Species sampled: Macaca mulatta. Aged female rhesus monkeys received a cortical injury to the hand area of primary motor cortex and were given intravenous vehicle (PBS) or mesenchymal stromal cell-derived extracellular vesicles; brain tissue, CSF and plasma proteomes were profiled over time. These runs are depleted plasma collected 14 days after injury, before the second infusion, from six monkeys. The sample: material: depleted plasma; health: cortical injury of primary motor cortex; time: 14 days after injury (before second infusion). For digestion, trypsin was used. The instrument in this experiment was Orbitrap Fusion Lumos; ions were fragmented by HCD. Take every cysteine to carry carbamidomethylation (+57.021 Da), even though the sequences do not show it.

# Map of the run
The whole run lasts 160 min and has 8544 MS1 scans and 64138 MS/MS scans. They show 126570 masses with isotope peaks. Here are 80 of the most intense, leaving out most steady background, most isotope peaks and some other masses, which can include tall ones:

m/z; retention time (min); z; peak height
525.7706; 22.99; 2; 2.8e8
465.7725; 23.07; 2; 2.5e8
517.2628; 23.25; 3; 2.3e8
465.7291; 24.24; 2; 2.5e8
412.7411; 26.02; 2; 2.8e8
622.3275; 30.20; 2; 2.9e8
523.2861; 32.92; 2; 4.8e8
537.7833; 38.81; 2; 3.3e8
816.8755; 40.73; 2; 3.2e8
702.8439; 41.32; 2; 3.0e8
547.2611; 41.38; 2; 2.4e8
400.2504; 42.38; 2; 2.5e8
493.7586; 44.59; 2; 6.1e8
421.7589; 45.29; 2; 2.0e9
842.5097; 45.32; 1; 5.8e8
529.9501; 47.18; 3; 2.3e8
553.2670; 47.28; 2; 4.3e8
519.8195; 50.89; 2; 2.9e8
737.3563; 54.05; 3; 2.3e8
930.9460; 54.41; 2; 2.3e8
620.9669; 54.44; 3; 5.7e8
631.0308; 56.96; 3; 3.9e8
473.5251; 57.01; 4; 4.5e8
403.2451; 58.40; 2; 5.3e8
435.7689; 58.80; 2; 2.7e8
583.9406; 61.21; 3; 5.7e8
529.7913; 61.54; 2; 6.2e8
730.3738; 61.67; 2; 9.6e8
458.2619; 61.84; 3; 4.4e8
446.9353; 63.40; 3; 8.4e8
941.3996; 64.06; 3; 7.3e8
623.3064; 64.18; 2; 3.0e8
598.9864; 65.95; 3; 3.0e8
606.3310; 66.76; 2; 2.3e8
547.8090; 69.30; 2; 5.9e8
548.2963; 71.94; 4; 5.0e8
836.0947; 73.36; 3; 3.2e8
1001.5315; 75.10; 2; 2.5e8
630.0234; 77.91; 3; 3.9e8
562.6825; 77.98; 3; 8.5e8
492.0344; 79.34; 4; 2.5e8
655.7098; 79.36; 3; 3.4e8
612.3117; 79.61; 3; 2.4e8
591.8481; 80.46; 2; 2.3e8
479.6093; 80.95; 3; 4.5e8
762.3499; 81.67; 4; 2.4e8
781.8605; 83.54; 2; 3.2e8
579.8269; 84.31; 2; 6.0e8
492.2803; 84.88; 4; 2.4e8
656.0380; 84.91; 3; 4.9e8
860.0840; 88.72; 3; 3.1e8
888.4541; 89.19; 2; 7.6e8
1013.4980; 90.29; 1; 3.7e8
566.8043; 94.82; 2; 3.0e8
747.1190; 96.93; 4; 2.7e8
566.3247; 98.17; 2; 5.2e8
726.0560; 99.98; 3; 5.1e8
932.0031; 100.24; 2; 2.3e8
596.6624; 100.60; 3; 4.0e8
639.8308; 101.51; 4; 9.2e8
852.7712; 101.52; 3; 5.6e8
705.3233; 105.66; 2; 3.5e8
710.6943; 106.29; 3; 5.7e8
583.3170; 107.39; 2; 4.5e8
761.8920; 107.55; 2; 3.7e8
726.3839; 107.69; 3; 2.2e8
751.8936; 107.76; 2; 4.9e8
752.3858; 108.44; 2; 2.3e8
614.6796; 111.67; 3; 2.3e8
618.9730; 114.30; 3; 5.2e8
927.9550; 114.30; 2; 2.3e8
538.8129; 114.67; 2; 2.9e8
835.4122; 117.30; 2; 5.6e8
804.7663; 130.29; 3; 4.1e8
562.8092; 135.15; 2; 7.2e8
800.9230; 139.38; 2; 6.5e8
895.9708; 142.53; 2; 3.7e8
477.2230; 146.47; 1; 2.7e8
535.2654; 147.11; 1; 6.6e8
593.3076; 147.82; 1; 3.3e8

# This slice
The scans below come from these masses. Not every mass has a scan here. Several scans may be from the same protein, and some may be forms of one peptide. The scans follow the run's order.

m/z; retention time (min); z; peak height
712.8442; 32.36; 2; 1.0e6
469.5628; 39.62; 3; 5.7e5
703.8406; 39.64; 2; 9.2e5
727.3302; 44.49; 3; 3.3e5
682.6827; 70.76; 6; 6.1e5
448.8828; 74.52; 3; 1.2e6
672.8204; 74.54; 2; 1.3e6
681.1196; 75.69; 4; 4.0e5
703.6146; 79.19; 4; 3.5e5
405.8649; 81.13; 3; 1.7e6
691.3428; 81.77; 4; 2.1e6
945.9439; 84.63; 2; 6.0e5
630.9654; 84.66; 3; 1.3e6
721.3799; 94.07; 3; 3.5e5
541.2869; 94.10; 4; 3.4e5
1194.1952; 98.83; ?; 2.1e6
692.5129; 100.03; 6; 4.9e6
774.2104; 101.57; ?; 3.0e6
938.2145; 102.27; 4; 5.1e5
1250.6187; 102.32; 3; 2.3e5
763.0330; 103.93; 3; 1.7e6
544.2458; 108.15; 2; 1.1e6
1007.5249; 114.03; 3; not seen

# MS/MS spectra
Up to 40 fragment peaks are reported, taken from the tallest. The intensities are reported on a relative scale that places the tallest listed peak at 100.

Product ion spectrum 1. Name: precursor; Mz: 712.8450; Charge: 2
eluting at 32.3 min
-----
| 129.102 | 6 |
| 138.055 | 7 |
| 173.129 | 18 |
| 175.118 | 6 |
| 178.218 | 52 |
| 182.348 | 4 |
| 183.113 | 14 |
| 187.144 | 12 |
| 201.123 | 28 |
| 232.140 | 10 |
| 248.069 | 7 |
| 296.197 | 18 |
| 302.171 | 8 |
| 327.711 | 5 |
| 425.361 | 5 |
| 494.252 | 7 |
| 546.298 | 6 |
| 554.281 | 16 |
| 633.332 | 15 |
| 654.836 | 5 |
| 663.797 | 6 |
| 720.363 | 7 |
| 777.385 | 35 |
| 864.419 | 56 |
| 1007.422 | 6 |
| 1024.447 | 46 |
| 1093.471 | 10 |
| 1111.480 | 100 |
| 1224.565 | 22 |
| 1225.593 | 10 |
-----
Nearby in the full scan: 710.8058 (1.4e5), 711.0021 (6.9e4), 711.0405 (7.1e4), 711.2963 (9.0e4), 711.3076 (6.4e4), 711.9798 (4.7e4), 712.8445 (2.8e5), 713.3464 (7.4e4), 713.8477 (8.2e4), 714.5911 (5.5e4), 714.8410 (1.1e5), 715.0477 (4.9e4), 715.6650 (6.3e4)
Explained peaks: y11 at 1111.480, y9 at 864.419, y10 at 1024.447, y8 at 777.385, b2 at 201.123, y12 at 1224.565, b3-H2O at 296.197, a2 at 173.129, y6 at 633.332, b2-H2O at 183.113, y2 at 232.140, y11-H2O at 1093.471, int(TIS) at 302.171, y7 at 720.363, int(SC) at 248.069, y10-NH3 at 1007.422, y1 at 175.118, y5 at 546.298
Matches:
* VTISCSGSSSNIGR (0.99)
Protein: Immunglobulin light chain variable region (A0A0H4LJI9)

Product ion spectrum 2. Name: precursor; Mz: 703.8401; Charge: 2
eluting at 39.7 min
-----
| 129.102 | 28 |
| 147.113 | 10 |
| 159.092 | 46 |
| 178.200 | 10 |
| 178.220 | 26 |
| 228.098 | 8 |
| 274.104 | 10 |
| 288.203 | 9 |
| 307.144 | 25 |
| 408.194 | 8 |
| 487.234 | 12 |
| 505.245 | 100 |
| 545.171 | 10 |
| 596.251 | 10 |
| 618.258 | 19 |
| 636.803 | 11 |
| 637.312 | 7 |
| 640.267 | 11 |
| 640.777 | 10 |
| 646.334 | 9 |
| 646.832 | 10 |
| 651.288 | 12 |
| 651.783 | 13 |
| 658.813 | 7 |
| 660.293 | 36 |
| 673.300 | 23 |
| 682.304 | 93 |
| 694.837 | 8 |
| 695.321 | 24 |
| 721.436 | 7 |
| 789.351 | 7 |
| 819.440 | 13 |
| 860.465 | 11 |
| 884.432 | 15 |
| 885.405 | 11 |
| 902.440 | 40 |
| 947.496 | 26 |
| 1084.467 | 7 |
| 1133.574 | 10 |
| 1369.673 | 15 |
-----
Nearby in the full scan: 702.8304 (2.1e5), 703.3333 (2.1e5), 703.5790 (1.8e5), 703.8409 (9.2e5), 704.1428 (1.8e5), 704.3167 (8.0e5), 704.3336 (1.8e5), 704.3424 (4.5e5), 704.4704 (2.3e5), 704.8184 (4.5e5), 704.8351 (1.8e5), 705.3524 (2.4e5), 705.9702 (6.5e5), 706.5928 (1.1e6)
Explained peaks: y4 at 505.245, imm(W) at 159.092, b8 at 902.440, y1-H2O at 129.102, y8 at 947.496, y2 at 307.144, precursor-NH3 2+ at 695.321, b8-H2O at 884.432, y4-H2O at 487.234, b8-NH3 at 885.405, y7 at 860.465, y9 at 1133.574, b3 at 274.104, y1 at 147.113, y11 2+ M+1 at 646.832, y11 2+ at 646.334, y3 at 408.194, precursor-H2O 2+ at 694.837, y11-H2O 2+ at 637.312, b7 at 789.351
Matches:
* DGTWSNKIPTCK (0.99)
Protein: Mannan-binding lectin serine protease 1 (MASP1, A0A5F8A9D1)

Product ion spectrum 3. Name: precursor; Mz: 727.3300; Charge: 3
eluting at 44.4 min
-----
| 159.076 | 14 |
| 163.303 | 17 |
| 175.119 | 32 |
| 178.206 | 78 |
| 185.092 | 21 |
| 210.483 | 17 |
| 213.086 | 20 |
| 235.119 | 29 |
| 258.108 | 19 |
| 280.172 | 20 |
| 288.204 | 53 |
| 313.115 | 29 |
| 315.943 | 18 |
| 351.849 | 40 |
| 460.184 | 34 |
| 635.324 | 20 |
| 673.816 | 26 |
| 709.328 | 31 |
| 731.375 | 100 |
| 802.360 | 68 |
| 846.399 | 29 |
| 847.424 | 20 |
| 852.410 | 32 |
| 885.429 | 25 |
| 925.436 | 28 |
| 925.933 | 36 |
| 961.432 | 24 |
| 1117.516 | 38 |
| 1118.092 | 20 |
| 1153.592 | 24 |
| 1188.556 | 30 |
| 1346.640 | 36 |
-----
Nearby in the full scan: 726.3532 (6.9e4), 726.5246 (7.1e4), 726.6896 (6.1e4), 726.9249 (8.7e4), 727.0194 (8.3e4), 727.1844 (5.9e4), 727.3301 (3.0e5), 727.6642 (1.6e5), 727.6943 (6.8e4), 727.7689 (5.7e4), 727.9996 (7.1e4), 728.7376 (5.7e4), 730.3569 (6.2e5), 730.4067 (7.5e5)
Explained peaks: y6 at 731.375, y16 2+ at 802.360, y10 at 1117.516, y13 at 1346.640, y18 2+ M+1 at 925.933, b5-H2O at 460.184, y1 at 175.119, y14 2+ at 709.328, y11 at 1188.556, b4-H2O at 313.115, y7 at 846.399, int(PH) at 235.119, y18 2+ at 925.436, y13 2+ at 673.816, y8 at 961.432, int(DP-CO) at 185.092, int(DP) at 213.086, int(DAA) at 258.108, int(GT) at 159.076
Matches:
* GDGTFVDAAASAGVDDPHQHGR (0.90)
Protein: Cartilage acidic protein 1 (CRTAC1, F7F2K5)

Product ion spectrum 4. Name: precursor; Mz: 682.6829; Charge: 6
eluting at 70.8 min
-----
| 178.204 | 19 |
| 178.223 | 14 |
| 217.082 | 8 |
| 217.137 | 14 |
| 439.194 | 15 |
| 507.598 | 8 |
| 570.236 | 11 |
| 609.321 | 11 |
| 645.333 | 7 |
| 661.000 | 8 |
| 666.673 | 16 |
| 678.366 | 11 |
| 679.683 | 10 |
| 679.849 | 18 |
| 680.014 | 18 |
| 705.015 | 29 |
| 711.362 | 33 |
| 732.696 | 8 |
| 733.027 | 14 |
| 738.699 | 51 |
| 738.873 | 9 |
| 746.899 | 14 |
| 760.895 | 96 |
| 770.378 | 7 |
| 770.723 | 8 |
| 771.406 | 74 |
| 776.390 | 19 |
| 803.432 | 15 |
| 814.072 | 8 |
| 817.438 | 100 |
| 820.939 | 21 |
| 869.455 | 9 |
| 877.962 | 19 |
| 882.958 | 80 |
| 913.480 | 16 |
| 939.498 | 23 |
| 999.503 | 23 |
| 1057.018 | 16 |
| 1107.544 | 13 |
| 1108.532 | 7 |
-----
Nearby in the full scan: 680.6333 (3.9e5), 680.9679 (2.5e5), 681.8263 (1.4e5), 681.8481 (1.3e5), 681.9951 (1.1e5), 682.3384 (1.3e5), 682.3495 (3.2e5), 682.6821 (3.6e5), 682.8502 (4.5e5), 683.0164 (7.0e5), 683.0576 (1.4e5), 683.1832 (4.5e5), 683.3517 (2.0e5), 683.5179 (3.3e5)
Explained peaks: nothing assigned
Matches: no peptide assigned

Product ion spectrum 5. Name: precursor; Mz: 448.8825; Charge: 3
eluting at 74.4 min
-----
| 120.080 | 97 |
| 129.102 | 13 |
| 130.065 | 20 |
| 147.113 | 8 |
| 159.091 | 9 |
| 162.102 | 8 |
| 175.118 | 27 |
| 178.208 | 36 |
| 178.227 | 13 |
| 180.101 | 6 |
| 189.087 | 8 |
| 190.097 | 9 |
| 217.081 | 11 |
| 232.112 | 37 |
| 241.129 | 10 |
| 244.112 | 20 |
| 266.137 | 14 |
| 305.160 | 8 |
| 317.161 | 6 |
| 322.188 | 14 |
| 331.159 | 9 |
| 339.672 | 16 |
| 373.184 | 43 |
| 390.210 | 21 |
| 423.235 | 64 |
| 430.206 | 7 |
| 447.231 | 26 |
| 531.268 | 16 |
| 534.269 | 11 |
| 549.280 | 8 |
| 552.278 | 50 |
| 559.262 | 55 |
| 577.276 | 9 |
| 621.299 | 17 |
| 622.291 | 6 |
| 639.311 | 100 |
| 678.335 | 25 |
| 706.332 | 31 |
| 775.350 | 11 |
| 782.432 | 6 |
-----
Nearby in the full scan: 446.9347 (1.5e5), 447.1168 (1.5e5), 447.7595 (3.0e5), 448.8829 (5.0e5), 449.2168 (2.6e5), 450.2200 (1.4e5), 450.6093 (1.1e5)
Explained peaks: y5 at 639.311, imm(F) at 120.080, y3 at 423.235, b4 at 559.262, y4 at 552.278, b3 at 373.184, b5 at 706.332, y1 at 175.118, a5 at 678.335, y5-H2O at 621.299, a4 at 531.268, y2 at 322.188, b6-H2O at 775.350, int(SE) at 217.081, y4-H2O at 534.269, b2-NH3 at 241.129, imm(W) at 159.091, int(SE-CO) at 189.087, y2-NH3 at 305.160, y9 2+ at 622.291
Matches:
* TRDWFSETFR (0.99)
Protein: Apolipoprotein C-I, basic form (APOC1B, H9FNA4) (or a close relative)

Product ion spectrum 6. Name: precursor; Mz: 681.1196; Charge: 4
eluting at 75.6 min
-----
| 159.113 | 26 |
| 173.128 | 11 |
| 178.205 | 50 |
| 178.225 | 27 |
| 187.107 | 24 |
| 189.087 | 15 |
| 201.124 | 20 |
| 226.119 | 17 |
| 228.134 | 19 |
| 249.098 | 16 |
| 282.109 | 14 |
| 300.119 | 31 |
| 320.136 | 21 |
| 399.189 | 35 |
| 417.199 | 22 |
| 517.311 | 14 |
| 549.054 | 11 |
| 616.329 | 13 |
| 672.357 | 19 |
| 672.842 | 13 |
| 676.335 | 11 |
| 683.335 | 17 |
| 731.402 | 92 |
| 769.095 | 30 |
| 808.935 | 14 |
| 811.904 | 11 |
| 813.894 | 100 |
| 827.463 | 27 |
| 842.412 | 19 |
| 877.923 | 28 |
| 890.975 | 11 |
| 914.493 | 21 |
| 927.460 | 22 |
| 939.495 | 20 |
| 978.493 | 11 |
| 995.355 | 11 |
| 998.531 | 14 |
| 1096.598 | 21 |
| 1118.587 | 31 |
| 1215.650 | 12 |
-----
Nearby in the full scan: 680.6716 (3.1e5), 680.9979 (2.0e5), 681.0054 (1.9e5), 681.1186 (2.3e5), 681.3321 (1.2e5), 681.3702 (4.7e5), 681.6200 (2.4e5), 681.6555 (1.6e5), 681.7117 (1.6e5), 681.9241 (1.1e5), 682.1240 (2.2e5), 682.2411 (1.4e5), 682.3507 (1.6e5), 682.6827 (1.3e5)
Explained peaks: y19 3+ at 731.402, b4-H2O at 399.189, b3-H2O at 300.119, y20 3+ at 769.095, b4 at 417.199, y19 2+ at 1096.598, y8 at 939.495, a2 at 189.087, y4 at 517.311, y17 2+ at 998.531, y10 at 1215.650, y15 2+ at 890.975
Matches:
* DTTVIPVSKEHVTVYLGLHDVRDK (0.90)
Protein: Mannan-binding lectin serine protease 1 (MASP1, F7HR39)

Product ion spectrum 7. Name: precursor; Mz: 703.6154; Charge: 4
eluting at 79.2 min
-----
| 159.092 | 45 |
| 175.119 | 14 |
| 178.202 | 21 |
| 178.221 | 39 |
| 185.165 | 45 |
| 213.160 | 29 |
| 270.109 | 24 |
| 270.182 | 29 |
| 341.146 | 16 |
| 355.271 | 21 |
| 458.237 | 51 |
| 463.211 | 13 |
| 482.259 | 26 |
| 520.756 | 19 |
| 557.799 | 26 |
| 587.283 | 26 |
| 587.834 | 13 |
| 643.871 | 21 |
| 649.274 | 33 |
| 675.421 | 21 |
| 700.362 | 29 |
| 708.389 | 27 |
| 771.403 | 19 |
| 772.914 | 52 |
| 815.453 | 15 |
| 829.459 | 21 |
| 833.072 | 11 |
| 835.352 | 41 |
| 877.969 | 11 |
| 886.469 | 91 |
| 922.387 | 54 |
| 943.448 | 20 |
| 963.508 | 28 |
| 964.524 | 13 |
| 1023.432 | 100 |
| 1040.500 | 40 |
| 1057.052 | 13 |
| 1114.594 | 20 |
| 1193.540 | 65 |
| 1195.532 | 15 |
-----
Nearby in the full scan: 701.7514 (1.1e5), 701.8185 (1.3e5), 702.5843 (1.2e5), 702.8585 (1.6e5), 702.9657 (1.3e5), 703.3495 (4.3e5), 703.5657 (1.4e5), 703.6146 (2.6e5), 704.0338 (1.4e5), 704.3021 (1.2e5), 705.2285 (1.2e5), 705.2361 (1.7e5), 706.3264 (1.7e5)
Explained peaks: b15 2+ at 886.469, b13 2+ at 772.914, y4 at 458.237, a2 at 185.165, y10 at 1040.500, b2 at 213.160, y6 at 700.362, b8 at 963.508, b12 2+ at 708.389, b8 2+ at 482.259, y5 at 587.283, int(GDP) at 270.109, b14 2+ at 829.459, b11 2+ at 643.871, y9 at 943.448, y10 2+ at 520.756, y7 at 771.403, int(PGDA) at 341.146, y1 at 175.119, b15-NH3 2+ at 877.969
Matches:
* VIRREHGDPLIEELNPGDALEPEGR (0.99)
Protein: Cartilage acidic protein 1 (CRTAC1, F7F2K5)
Probably mixed in: LVGITSWGEGCAR (2+, m/z 703.35): b3 at 270.182, y4 at 463.211, y6 at 649.274, y7 at 835.352, y8 at 922.387, y9 at 1023.432, y11 at 1193.540

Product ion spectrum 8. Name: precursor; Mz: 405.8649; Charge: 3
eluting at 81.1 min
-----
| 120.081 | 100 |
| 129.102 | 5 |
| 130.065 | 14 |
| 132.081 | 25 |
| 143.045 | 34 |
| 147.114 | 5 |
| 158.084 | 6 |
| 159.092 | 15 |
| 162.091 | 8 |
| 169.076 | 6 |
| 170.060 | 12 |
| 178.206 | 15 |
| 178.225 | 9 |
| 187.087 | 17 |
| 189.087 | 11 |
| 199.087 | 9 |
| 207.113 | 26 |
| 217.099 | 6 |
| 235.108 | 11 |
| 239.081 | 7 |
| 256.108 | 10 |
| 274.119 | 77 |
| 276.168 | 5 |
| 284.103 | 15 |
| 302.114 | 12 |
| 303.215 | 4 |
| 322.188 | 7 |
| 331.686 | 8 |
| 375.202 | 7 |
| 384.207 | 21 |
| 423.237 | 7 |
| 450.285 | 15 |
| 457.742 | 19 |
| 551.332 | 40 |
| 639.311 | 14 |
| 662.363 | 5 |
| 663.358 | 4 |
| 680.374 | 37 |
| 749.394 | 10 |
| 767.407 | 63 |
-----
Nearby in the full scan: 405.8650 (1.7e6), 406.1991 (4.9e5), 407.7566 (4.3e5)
Explained peaks: imm(F) at 120.081, a2 at 274.119, y6 at 767.407, y4 at 551.332, y5 at 680.374, int(FS-CO) at 207.113, y6 2+ at 384.207, y7 2+ at 457.742, y3 at 450.285, imm(W) at 159.092, b2-H2O at 284.103, b2 at 302.114, int(FS) at 235.108, y6-H2O at 749.394, y5-H2O 2+ at 331.686, y6-H2O 2+ at 375.202, int(FS-H2O) at 217.099, y4 2+ at 276.168, y1-H2O at 129.102, y1 at 147.114, y5-H2O at 662.363, y2 at 303.215
Matches:
* DWFSETFRK (0.99)
Protein: Apolipoprotein C-I, basic form (APOC1B, H9FNA4) (or a close relative)

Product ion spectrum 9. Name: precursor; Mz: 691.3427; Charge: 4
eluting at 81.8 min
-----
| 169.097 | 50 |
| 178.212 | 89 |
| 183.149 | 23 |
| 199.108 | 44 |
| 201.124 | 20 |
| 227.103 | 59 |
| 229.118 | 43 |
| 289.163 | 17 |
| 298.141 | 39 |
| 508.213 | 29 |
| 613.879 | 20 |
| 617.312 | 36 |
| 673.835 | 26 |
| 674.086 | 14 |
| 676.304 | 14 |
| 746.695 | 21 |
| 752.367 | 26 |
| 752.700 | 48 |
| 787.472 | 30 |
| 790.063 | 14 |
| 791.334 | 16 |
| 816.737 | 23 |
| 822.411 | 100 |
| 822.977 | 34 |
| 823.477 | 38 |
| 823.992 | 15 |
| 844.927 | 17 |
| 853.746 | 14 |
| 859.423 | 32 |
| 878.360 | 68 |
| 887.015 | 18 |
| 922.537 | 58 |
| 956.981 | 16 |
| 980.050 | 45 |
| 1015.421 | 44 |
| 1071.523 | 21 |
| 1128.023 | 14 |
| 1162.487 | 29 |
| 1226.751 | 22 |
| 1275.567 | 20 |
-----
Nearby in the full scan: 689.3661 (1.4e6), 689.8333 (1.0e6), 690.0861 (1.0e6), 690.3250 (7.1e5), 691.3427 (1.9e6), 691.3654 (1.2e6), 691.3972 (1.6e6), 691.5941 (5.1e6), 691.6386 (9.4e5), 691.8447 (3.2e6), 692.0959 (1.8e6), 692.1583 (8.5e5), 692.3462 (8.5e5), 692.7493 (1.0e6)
Explained peaks: y22 3+ at 822.411, y8 at 878.360, b2 at 169.097, y20 3+ M+1 at 752.700, y9 at 1015.421, b3 at 298.141, y9 2+ at 508.213, y10 at 1162.487, y20 3+ at 752.367, y11 at 1275.567, y2 at 289.163, y7 at 791.334, y21 3+ at 790.063, y6 at 676.304
Matches:
* APEPINTQSHSVLILFHSDNSGENR (0.90)
Protein: Mannan-binding lectin serine protease 1 (MASP1, A0A5F8A9D1)

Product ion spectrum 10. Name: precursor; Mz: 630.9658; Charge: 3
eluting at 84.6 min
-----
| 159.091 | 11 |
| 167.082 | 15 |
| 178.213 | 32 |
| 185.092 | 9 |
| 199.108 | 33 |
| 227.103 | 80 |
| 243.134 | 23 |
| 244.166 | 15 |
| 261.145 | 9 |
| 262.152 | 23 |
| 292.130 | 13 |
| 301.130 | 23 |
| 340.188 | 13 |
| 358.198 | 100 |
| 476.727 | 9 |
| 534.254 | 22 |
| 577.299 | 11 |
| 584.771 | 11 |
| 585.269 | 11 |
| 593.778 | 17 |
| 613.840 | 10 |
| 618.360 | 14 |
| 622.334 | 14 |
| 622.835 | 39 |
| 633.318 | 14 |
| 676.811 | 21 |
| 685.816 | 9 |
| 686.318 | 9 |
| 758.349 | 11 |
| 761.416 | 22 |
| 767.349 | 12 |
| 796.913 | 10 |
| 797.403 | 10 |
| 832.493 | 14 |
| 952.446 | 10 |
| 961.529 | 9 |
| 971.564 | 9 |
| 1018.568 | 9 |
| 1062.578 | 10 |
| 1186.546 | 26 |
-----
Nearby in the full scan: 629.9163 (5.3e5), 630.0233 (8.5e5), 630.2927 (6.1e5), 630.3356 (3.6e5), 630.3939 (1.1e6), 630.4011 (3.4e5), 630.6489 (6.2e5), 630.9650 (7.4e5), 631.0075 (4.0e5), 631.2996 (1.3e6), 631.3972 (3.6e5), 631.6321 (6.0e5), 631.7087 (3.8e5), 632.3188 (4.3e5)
Explained peaks: y3 at 358.198, b11 at 1186.546, y2-H2O at 243.134, b13-H2O 2+ at 676.811, b11 2+ at 593.778, y3-H2O at 340.188, b14 2+ at 767.349, b11-NH3 2+ at 585.269, b11-H2O 2+ at 584.771, b14-H2O 2+ at 758.349, b9 at 952.446, y2 at 261.145, b13 2+ M+1 at 686.318, b13 2+ at 685.816, b9 2+ at 476.727
Matches:
* NKGNHCGIASFPSYPEI (0.90)
Protein: Cathepsin K (CTSS, F7B4I9)

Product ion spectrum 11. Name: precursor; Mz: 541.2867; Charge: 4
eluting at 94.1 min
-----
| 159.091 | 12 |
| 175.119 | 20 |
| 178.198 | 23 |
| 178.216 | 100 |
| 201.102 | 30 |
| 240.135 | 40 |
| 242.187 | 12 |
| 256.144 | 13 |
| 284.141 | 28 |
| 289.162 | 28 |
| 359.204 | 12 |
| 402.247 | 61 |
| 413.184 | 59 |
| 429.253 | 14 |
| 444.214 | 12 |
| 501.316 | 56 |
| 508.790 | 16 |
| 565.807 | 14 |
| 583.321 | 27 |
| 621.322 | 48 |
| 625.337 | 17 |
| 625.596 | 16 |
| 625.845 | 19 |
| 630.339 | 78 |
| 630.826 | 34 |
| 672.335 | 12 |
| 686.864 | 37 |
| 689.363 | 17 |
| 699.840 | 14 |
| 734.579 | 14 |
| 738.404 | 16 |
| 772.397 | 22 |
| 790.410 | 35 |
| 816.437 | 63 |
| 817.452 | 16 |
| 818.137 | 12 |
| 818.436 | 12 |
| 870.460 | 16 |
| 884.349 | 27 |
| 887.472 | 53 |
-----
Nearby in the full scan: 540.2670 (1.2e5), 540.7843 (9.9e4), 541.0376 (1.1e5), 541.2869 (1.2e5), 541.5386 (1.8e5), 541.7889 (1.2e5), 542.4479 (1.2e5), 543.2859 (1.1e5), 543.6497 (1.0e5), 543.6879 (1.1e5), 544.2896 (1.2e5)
Explained peaks: y6 at 816.437, y3 at 402.247, y4 at 501.316, y7 at 887.472, y10-H2O 2+ at 621.322, y11 2+ at 686.864, b7 at 790.410, y2 at 289.162, b7-H2O at 772.397, y1 at 175.119, b6 at 689.363, b16 3+ at 625.337, y9 2+ at 565.807, imm(W) at 159.091, b2 at 242.187, b6-NH3 at 672.335
Matches:
* LKEFGNTLEDKAWEVINR (0.99)
Protein: Apolipoprotein C-I, basic form (APOC1B, H9FNA4)

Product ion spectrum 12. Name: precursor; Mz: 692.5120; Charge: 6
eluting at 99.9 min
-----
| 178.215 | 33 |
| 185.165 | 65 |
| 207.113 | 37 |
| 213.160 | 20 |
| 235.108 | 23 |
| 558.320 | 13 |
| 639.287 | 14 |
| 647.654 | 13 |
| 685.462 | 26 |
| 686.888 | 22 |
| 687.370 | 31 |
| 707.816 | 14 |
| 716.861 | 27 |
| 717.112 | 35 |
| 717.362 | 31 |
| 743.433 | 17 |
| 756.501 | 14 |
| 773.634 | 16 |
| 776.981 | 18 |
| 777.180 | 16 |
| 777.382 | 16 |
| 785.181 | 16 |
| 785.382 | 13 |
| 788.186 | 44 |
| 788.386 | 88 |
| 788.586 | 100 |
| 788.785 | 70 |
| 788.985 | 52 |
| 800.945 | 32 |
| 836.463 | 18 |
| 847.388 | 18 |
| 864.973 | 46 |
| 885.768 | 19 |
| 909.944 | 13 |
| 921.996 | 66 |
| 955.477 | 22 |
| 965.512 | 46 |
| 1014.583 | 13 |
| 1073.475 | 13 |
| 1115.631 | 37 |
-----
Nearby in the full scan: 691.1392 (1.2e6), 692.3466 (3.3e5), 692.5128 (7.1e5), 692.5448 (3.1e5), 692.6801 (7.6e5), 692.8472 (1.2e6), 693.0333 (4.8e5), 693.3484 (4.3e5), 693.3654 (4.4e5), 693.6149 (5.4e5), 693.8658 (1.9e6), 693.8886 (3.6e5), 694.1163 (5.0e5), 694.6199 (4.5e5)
Explained peaks: a2 at 185.165, y25 3+ at 955.477, b2 at 213.160, y11 2+ at 639.287, y12 2+ at 707.816
Matches:
* VLGPFCGEKAPEPINTQSHSVLILFHSDNSGENRGWR picked at isotope +1 (0.55)
Protein: Mannan-binding lectin serine protease 1 (MASP1, A0A5F8A9D1), if the peptide is right

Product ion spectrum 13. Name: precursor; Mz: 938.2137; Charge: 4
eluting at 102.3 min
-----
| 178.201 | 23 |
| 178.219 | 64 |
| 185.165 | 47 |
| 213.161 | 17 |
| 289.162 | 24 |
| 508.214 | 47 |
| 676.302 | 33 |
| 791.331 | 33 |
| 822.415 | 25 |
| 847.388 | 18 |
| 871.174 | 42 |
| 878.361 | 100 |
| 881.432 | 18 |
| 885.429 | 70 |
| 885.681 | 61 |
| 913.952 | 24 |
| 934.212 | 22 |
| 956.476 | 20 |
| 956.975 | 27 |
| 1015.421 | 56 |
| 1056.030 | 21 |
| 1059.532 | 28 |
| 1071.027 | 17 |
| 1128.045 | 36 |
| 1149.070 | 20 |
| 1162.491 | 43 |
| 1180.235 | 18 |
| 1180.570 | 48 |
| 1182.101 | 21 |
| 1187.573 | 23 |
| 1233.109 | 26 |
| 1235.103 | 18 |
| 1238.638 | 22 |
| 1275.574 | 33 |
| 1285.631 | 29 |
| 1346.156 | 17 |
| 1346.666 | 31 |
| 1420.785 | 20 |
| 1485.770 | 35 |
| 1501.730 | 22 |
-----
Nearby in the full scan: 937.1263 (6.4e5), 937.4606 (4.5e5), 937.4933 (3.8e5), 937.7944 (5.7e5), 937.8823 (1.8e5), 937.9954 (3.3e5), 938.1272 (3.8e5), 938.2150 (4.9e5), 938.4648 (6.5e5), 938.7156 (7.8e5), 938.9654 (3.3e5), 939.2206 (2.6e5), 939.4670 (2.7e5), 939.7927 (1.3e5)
Relative to scan 9, this peptide measures about 987.48 Da heavier. The peaks in common include scan 9's y6, y7, y8, y9, y9 2+, y10, y11 and y22 3+. Moved by the same mass: that scan's b3 to 1285.631 (b12 here).
Explained peaks: y8 at 878.361, y9 at 1015.421, y9 2+ at 508.214, a2 at 185.165, y10 at 1162.491, y20 2+ at 1128.045, y11 at 1275.574, y7 at 791.331, y6 at 676.302, y24 2+ M+1 at 1346.666, b12 at 1285.631, b10 at 1059.532, y17 2+ M+1 at 956.975, y22 2+ at 1233.109, y22 3+ at 822.415, y2 at 289.162, y13 at 1501.730, y17 2+ at 956.476, y24 2+ at 1346.156, b2 at 213.161, y19 2+ at 1071.027
Matches:
* VLGPFCGEKAPEPINTQSHSVLILFHSDNSGENR (0.90)
Protein: Mannan-binding lectin serine protease 1 (MASP1, A0A5F8A9D1)

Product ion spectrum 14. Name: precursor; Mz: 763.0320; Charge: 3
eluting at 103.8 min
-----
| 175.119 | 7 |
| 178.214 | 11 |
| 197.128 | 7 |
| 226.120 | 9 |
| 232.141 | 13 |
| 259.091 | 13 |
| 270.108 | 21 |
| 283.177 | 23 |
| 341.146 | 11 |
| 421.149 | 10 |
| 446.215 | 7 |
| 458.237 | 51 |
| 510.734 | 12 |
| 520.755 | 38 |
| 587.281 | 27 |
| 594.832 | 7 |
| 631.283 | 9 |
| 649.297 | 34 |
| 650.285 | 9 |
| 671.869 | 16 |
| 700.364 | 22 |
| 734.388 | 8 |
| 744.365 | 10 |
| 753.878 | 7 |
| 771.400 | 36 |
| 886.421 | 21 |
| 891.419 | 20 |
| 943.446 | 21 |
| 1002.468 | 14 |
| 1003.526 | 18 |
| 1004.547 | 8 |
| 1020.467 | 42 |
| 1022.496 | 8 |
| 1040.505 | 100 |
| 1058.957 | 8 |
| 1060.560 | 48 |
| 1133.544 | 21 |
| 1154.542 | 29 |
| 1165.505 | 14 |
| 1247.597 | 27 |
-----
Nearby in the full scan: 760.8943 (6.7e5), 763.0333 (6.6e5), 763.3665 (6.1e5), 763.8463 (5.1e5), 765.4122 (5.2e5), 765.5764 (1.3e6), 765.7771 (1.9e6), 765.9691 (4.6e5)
Compared with scan 7, the neutral mass is about 524.36 Da lighter. The peaks in common include that scan's y1, y4, y5, y6, y7, y9, y10 and y10 2+. Moved by the same mass, divided by the ion's charge: that scan's b12 2+ to 446.215 (b8 2+ here), b13 2+ to 510.734 (b9 2+ here).
Explained peaks: y10 at 1040.505, y4 at 458.237, b9 at 1020.467, y10 2+ at 520.755, y7 at 771.400, b6 at 649.297, y11 at 1154.542, y5 at 587.281, b11 at 1247.597, y6 at 700.364, y8 at 886.421, b10 at 1133.544, y9 at 943.446, int(GDP) at 270.108, b8 at 891.419, b9-H2O at 1002.468, y2 at 232.141, int(EE) at 259.091, b9 2+ at 510.734, int(PGDA) at 341.146, b4-H2O at 421.149, b7-H2O at 744.365, b6-H2O at 631.283, y10-H2O at 1022.496, y1 at 175.119, b8 2+ at 446.215
Matches:
* EHGDPLIEELNPGDALEPEGR (0.99)
Protein: Cartilage acidic protein 1 (CRTAC1, F7F2K5)

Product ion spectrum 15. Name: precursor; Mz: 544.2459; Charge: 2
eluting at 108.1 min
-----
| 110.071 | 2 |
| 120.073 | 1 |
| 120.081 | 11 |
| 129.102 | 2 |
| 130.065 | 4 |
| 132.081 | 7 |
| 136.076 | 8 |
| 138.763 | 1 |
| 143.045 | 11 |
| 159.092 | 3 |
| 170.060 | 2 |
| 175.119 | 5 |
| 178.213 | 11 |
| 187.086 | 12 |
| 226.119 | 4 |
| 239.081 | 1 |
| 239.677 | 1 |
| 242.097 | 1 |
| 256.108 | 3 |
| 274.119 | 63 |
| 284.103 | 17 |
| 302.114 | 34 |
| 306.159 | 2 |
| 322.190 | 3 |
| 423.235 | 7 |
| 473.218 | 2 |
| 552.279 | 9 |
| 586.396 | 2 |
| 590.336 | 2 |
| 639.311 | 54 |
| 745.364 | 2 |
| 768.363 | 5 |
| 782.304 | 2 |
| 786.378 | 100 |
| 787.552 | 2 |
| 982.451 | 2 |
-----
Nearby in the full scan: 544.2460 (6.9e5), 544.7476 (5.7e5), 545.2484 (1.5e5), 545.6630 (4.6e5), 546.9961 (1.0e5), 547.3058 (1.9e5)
Against scan 8, the neutral mass is about 128.10 Da lighter. Shared peaks include that scan's b2. Moved by the same mass: that scan's y2 to 175.119 (y1 here), y3 to 322.190 (y2 here), y4 to 423.235 (y3 here), y5 to 552.279 (y4 here), y6 to 639.311 (y5 here).
Explained peaks: y6 at 786.378, a2 at 274.119, y5 at 639.311, b2 at 302.114, b2-H2O at 284.103, imm(F) at 120.081, y4 at 552.279, y3 at 423.235, y6-H2O at 768.363, y1 at 175.119, imm(W) at 159.092, y2 at 322.190
Matches:
* DWFSETFR (0.99)
Protein: Apolipoprotein C-I, basic form (APOC1B, H9FNA4) (or a close relative)

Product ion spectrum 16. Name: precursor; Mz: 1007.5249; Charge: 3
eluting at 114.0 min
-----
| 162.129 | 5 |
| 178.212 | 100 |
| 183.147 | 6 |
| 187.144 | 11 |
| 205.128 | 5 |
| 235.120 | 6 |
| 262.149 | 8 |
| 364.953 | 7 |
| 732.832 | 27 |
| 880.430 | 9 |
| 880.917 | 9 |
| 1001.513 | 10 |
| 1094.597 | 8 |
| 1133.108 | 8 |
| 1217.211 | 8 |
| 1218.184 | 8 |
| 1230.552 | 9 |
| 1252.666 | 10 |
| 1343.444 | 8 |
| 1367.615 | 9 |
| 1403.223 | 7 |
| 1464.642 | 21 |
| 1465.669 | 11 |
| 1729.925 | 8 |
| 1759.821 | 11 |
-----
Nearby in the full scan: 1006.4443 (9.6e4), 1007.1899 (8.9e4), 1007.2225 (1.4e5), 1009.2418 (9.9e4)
Explained peaks: y12 2+ at 732.832, y12 at 1464.642, y15 at 1759.821, a2 at 187.144, y21 2+ at 1252.666, precursor-NH3 3+ at 1001.513, y11 at 1367.615, y15 2+ at 880.430, y10 at 1230.552, y2 at 262.149, y24 2+ at 1403.223, int(PH) at 235.120
Matches:
* TLSDVLQYVKLPVVPHAECKTSYESR picked at isotope +1 (0.90)
Protein: Mannan-binding lectin serine protease 1 (MASP1, F7HR39)

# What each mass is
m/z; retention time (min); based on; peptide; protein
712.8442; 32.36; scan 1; VTISCSGSSSNIGR; Immunglobulin light chain variable region (A0A0H4LJI9)
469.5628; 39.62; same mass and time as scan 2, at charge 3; DGTWSNKIPTCK; MASP1
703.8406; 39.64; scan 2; DGTWSNKIPTCK; MASP1
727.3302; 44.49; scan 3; GDGTFVDAAASAGVDDPHQHGR; CRTAC1
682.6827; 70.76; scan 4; unknown; -
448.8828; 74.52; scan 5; TRDWFSETFR; APOC1B (or a close relative)
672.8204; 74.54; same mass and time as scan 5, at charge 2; TRDWFSETFR; APOC1B (or a close relative)
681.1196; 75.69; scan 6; DTTVIPVSKEHVTVYLGLHDVRDK; MASP1
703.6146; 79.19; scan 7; VIRREHGDPLIEELNPGDALEPEGR; CRTAC1
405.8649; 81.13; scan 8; DWFSETFRK; APOC1B (or a close relative)
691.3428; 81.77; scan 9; APEPINTQSHSVLILFHSDNSGENR; MASP1
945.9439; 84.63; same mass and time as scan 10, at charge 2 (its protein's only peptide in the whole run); NKGNHCGIASFPSYPEI; CTSS (rests on one peptide)
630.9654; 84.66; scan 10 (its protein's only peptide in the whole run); NKGNHCGIASFPSYPEI; CTSS (rests on one peptide)
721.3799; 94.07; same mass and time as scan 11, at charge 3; LKEFGNTLEDKAWEVINR; APOC1B
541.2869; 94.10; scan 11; LKEFGNTLEDKAWEVINR; APOC1B
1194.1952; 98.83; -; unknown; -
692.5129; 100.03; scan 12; VLGPFCGEKAPEPINTQSHSVLILFHSDNSGENRGWR picked at isotope +1 (uncertain); MASP1, if the peptide is right
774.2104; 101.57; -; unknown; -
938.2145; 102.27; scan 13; VLGPFCGEKAPEPINTQSHSVLILFHSDNSGENR; MASP1
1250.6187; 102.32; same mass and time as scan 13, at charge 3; VLGPFCGEKAPEPINTQSHSVLILFHSDNSGENR; MASP1
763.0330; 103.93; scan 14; EHGDPLIEELNPGDALEPEGR; CRTAC1
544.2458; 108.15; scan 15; DWFSETFR; APOC1B (or a close relative)
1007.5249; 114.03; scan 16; TLSDVLQYVKLPVVPHAECKTSYESR picked at isotope +1; MASP1

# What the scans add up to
- Scans 2, 9 and 13: 3 peptides of Mannan-binding lectin serine protease 1 (MASP1, A0A5F8A9D1). These scans cover residues 255-288 and 352-363 of its 699 residues. Scan 12 may belong here too.
- Scans 3, 7 and 14: 3 peptides of Cartilage acidic protein 1 (CRTAC1, F7F2K5). These scans cover residues 270-291 and 377-401 of its 659 residues.
- Scans 5, 8, 11 and 15: 4 peptides of Apolipoprotein C-I, basic form (APOC1B, H9FNA4). These scans cover residues 37-54 and 64-74 of its 83 residues. 3 of the peptides could also come from a close relative.
- Scans 6 and 16: 2 peptides of Mannan-binding lectin serine protease 1 (MASP1, F7HR39). These scans cover residues 530-553 and 637-662 of its 753 residues.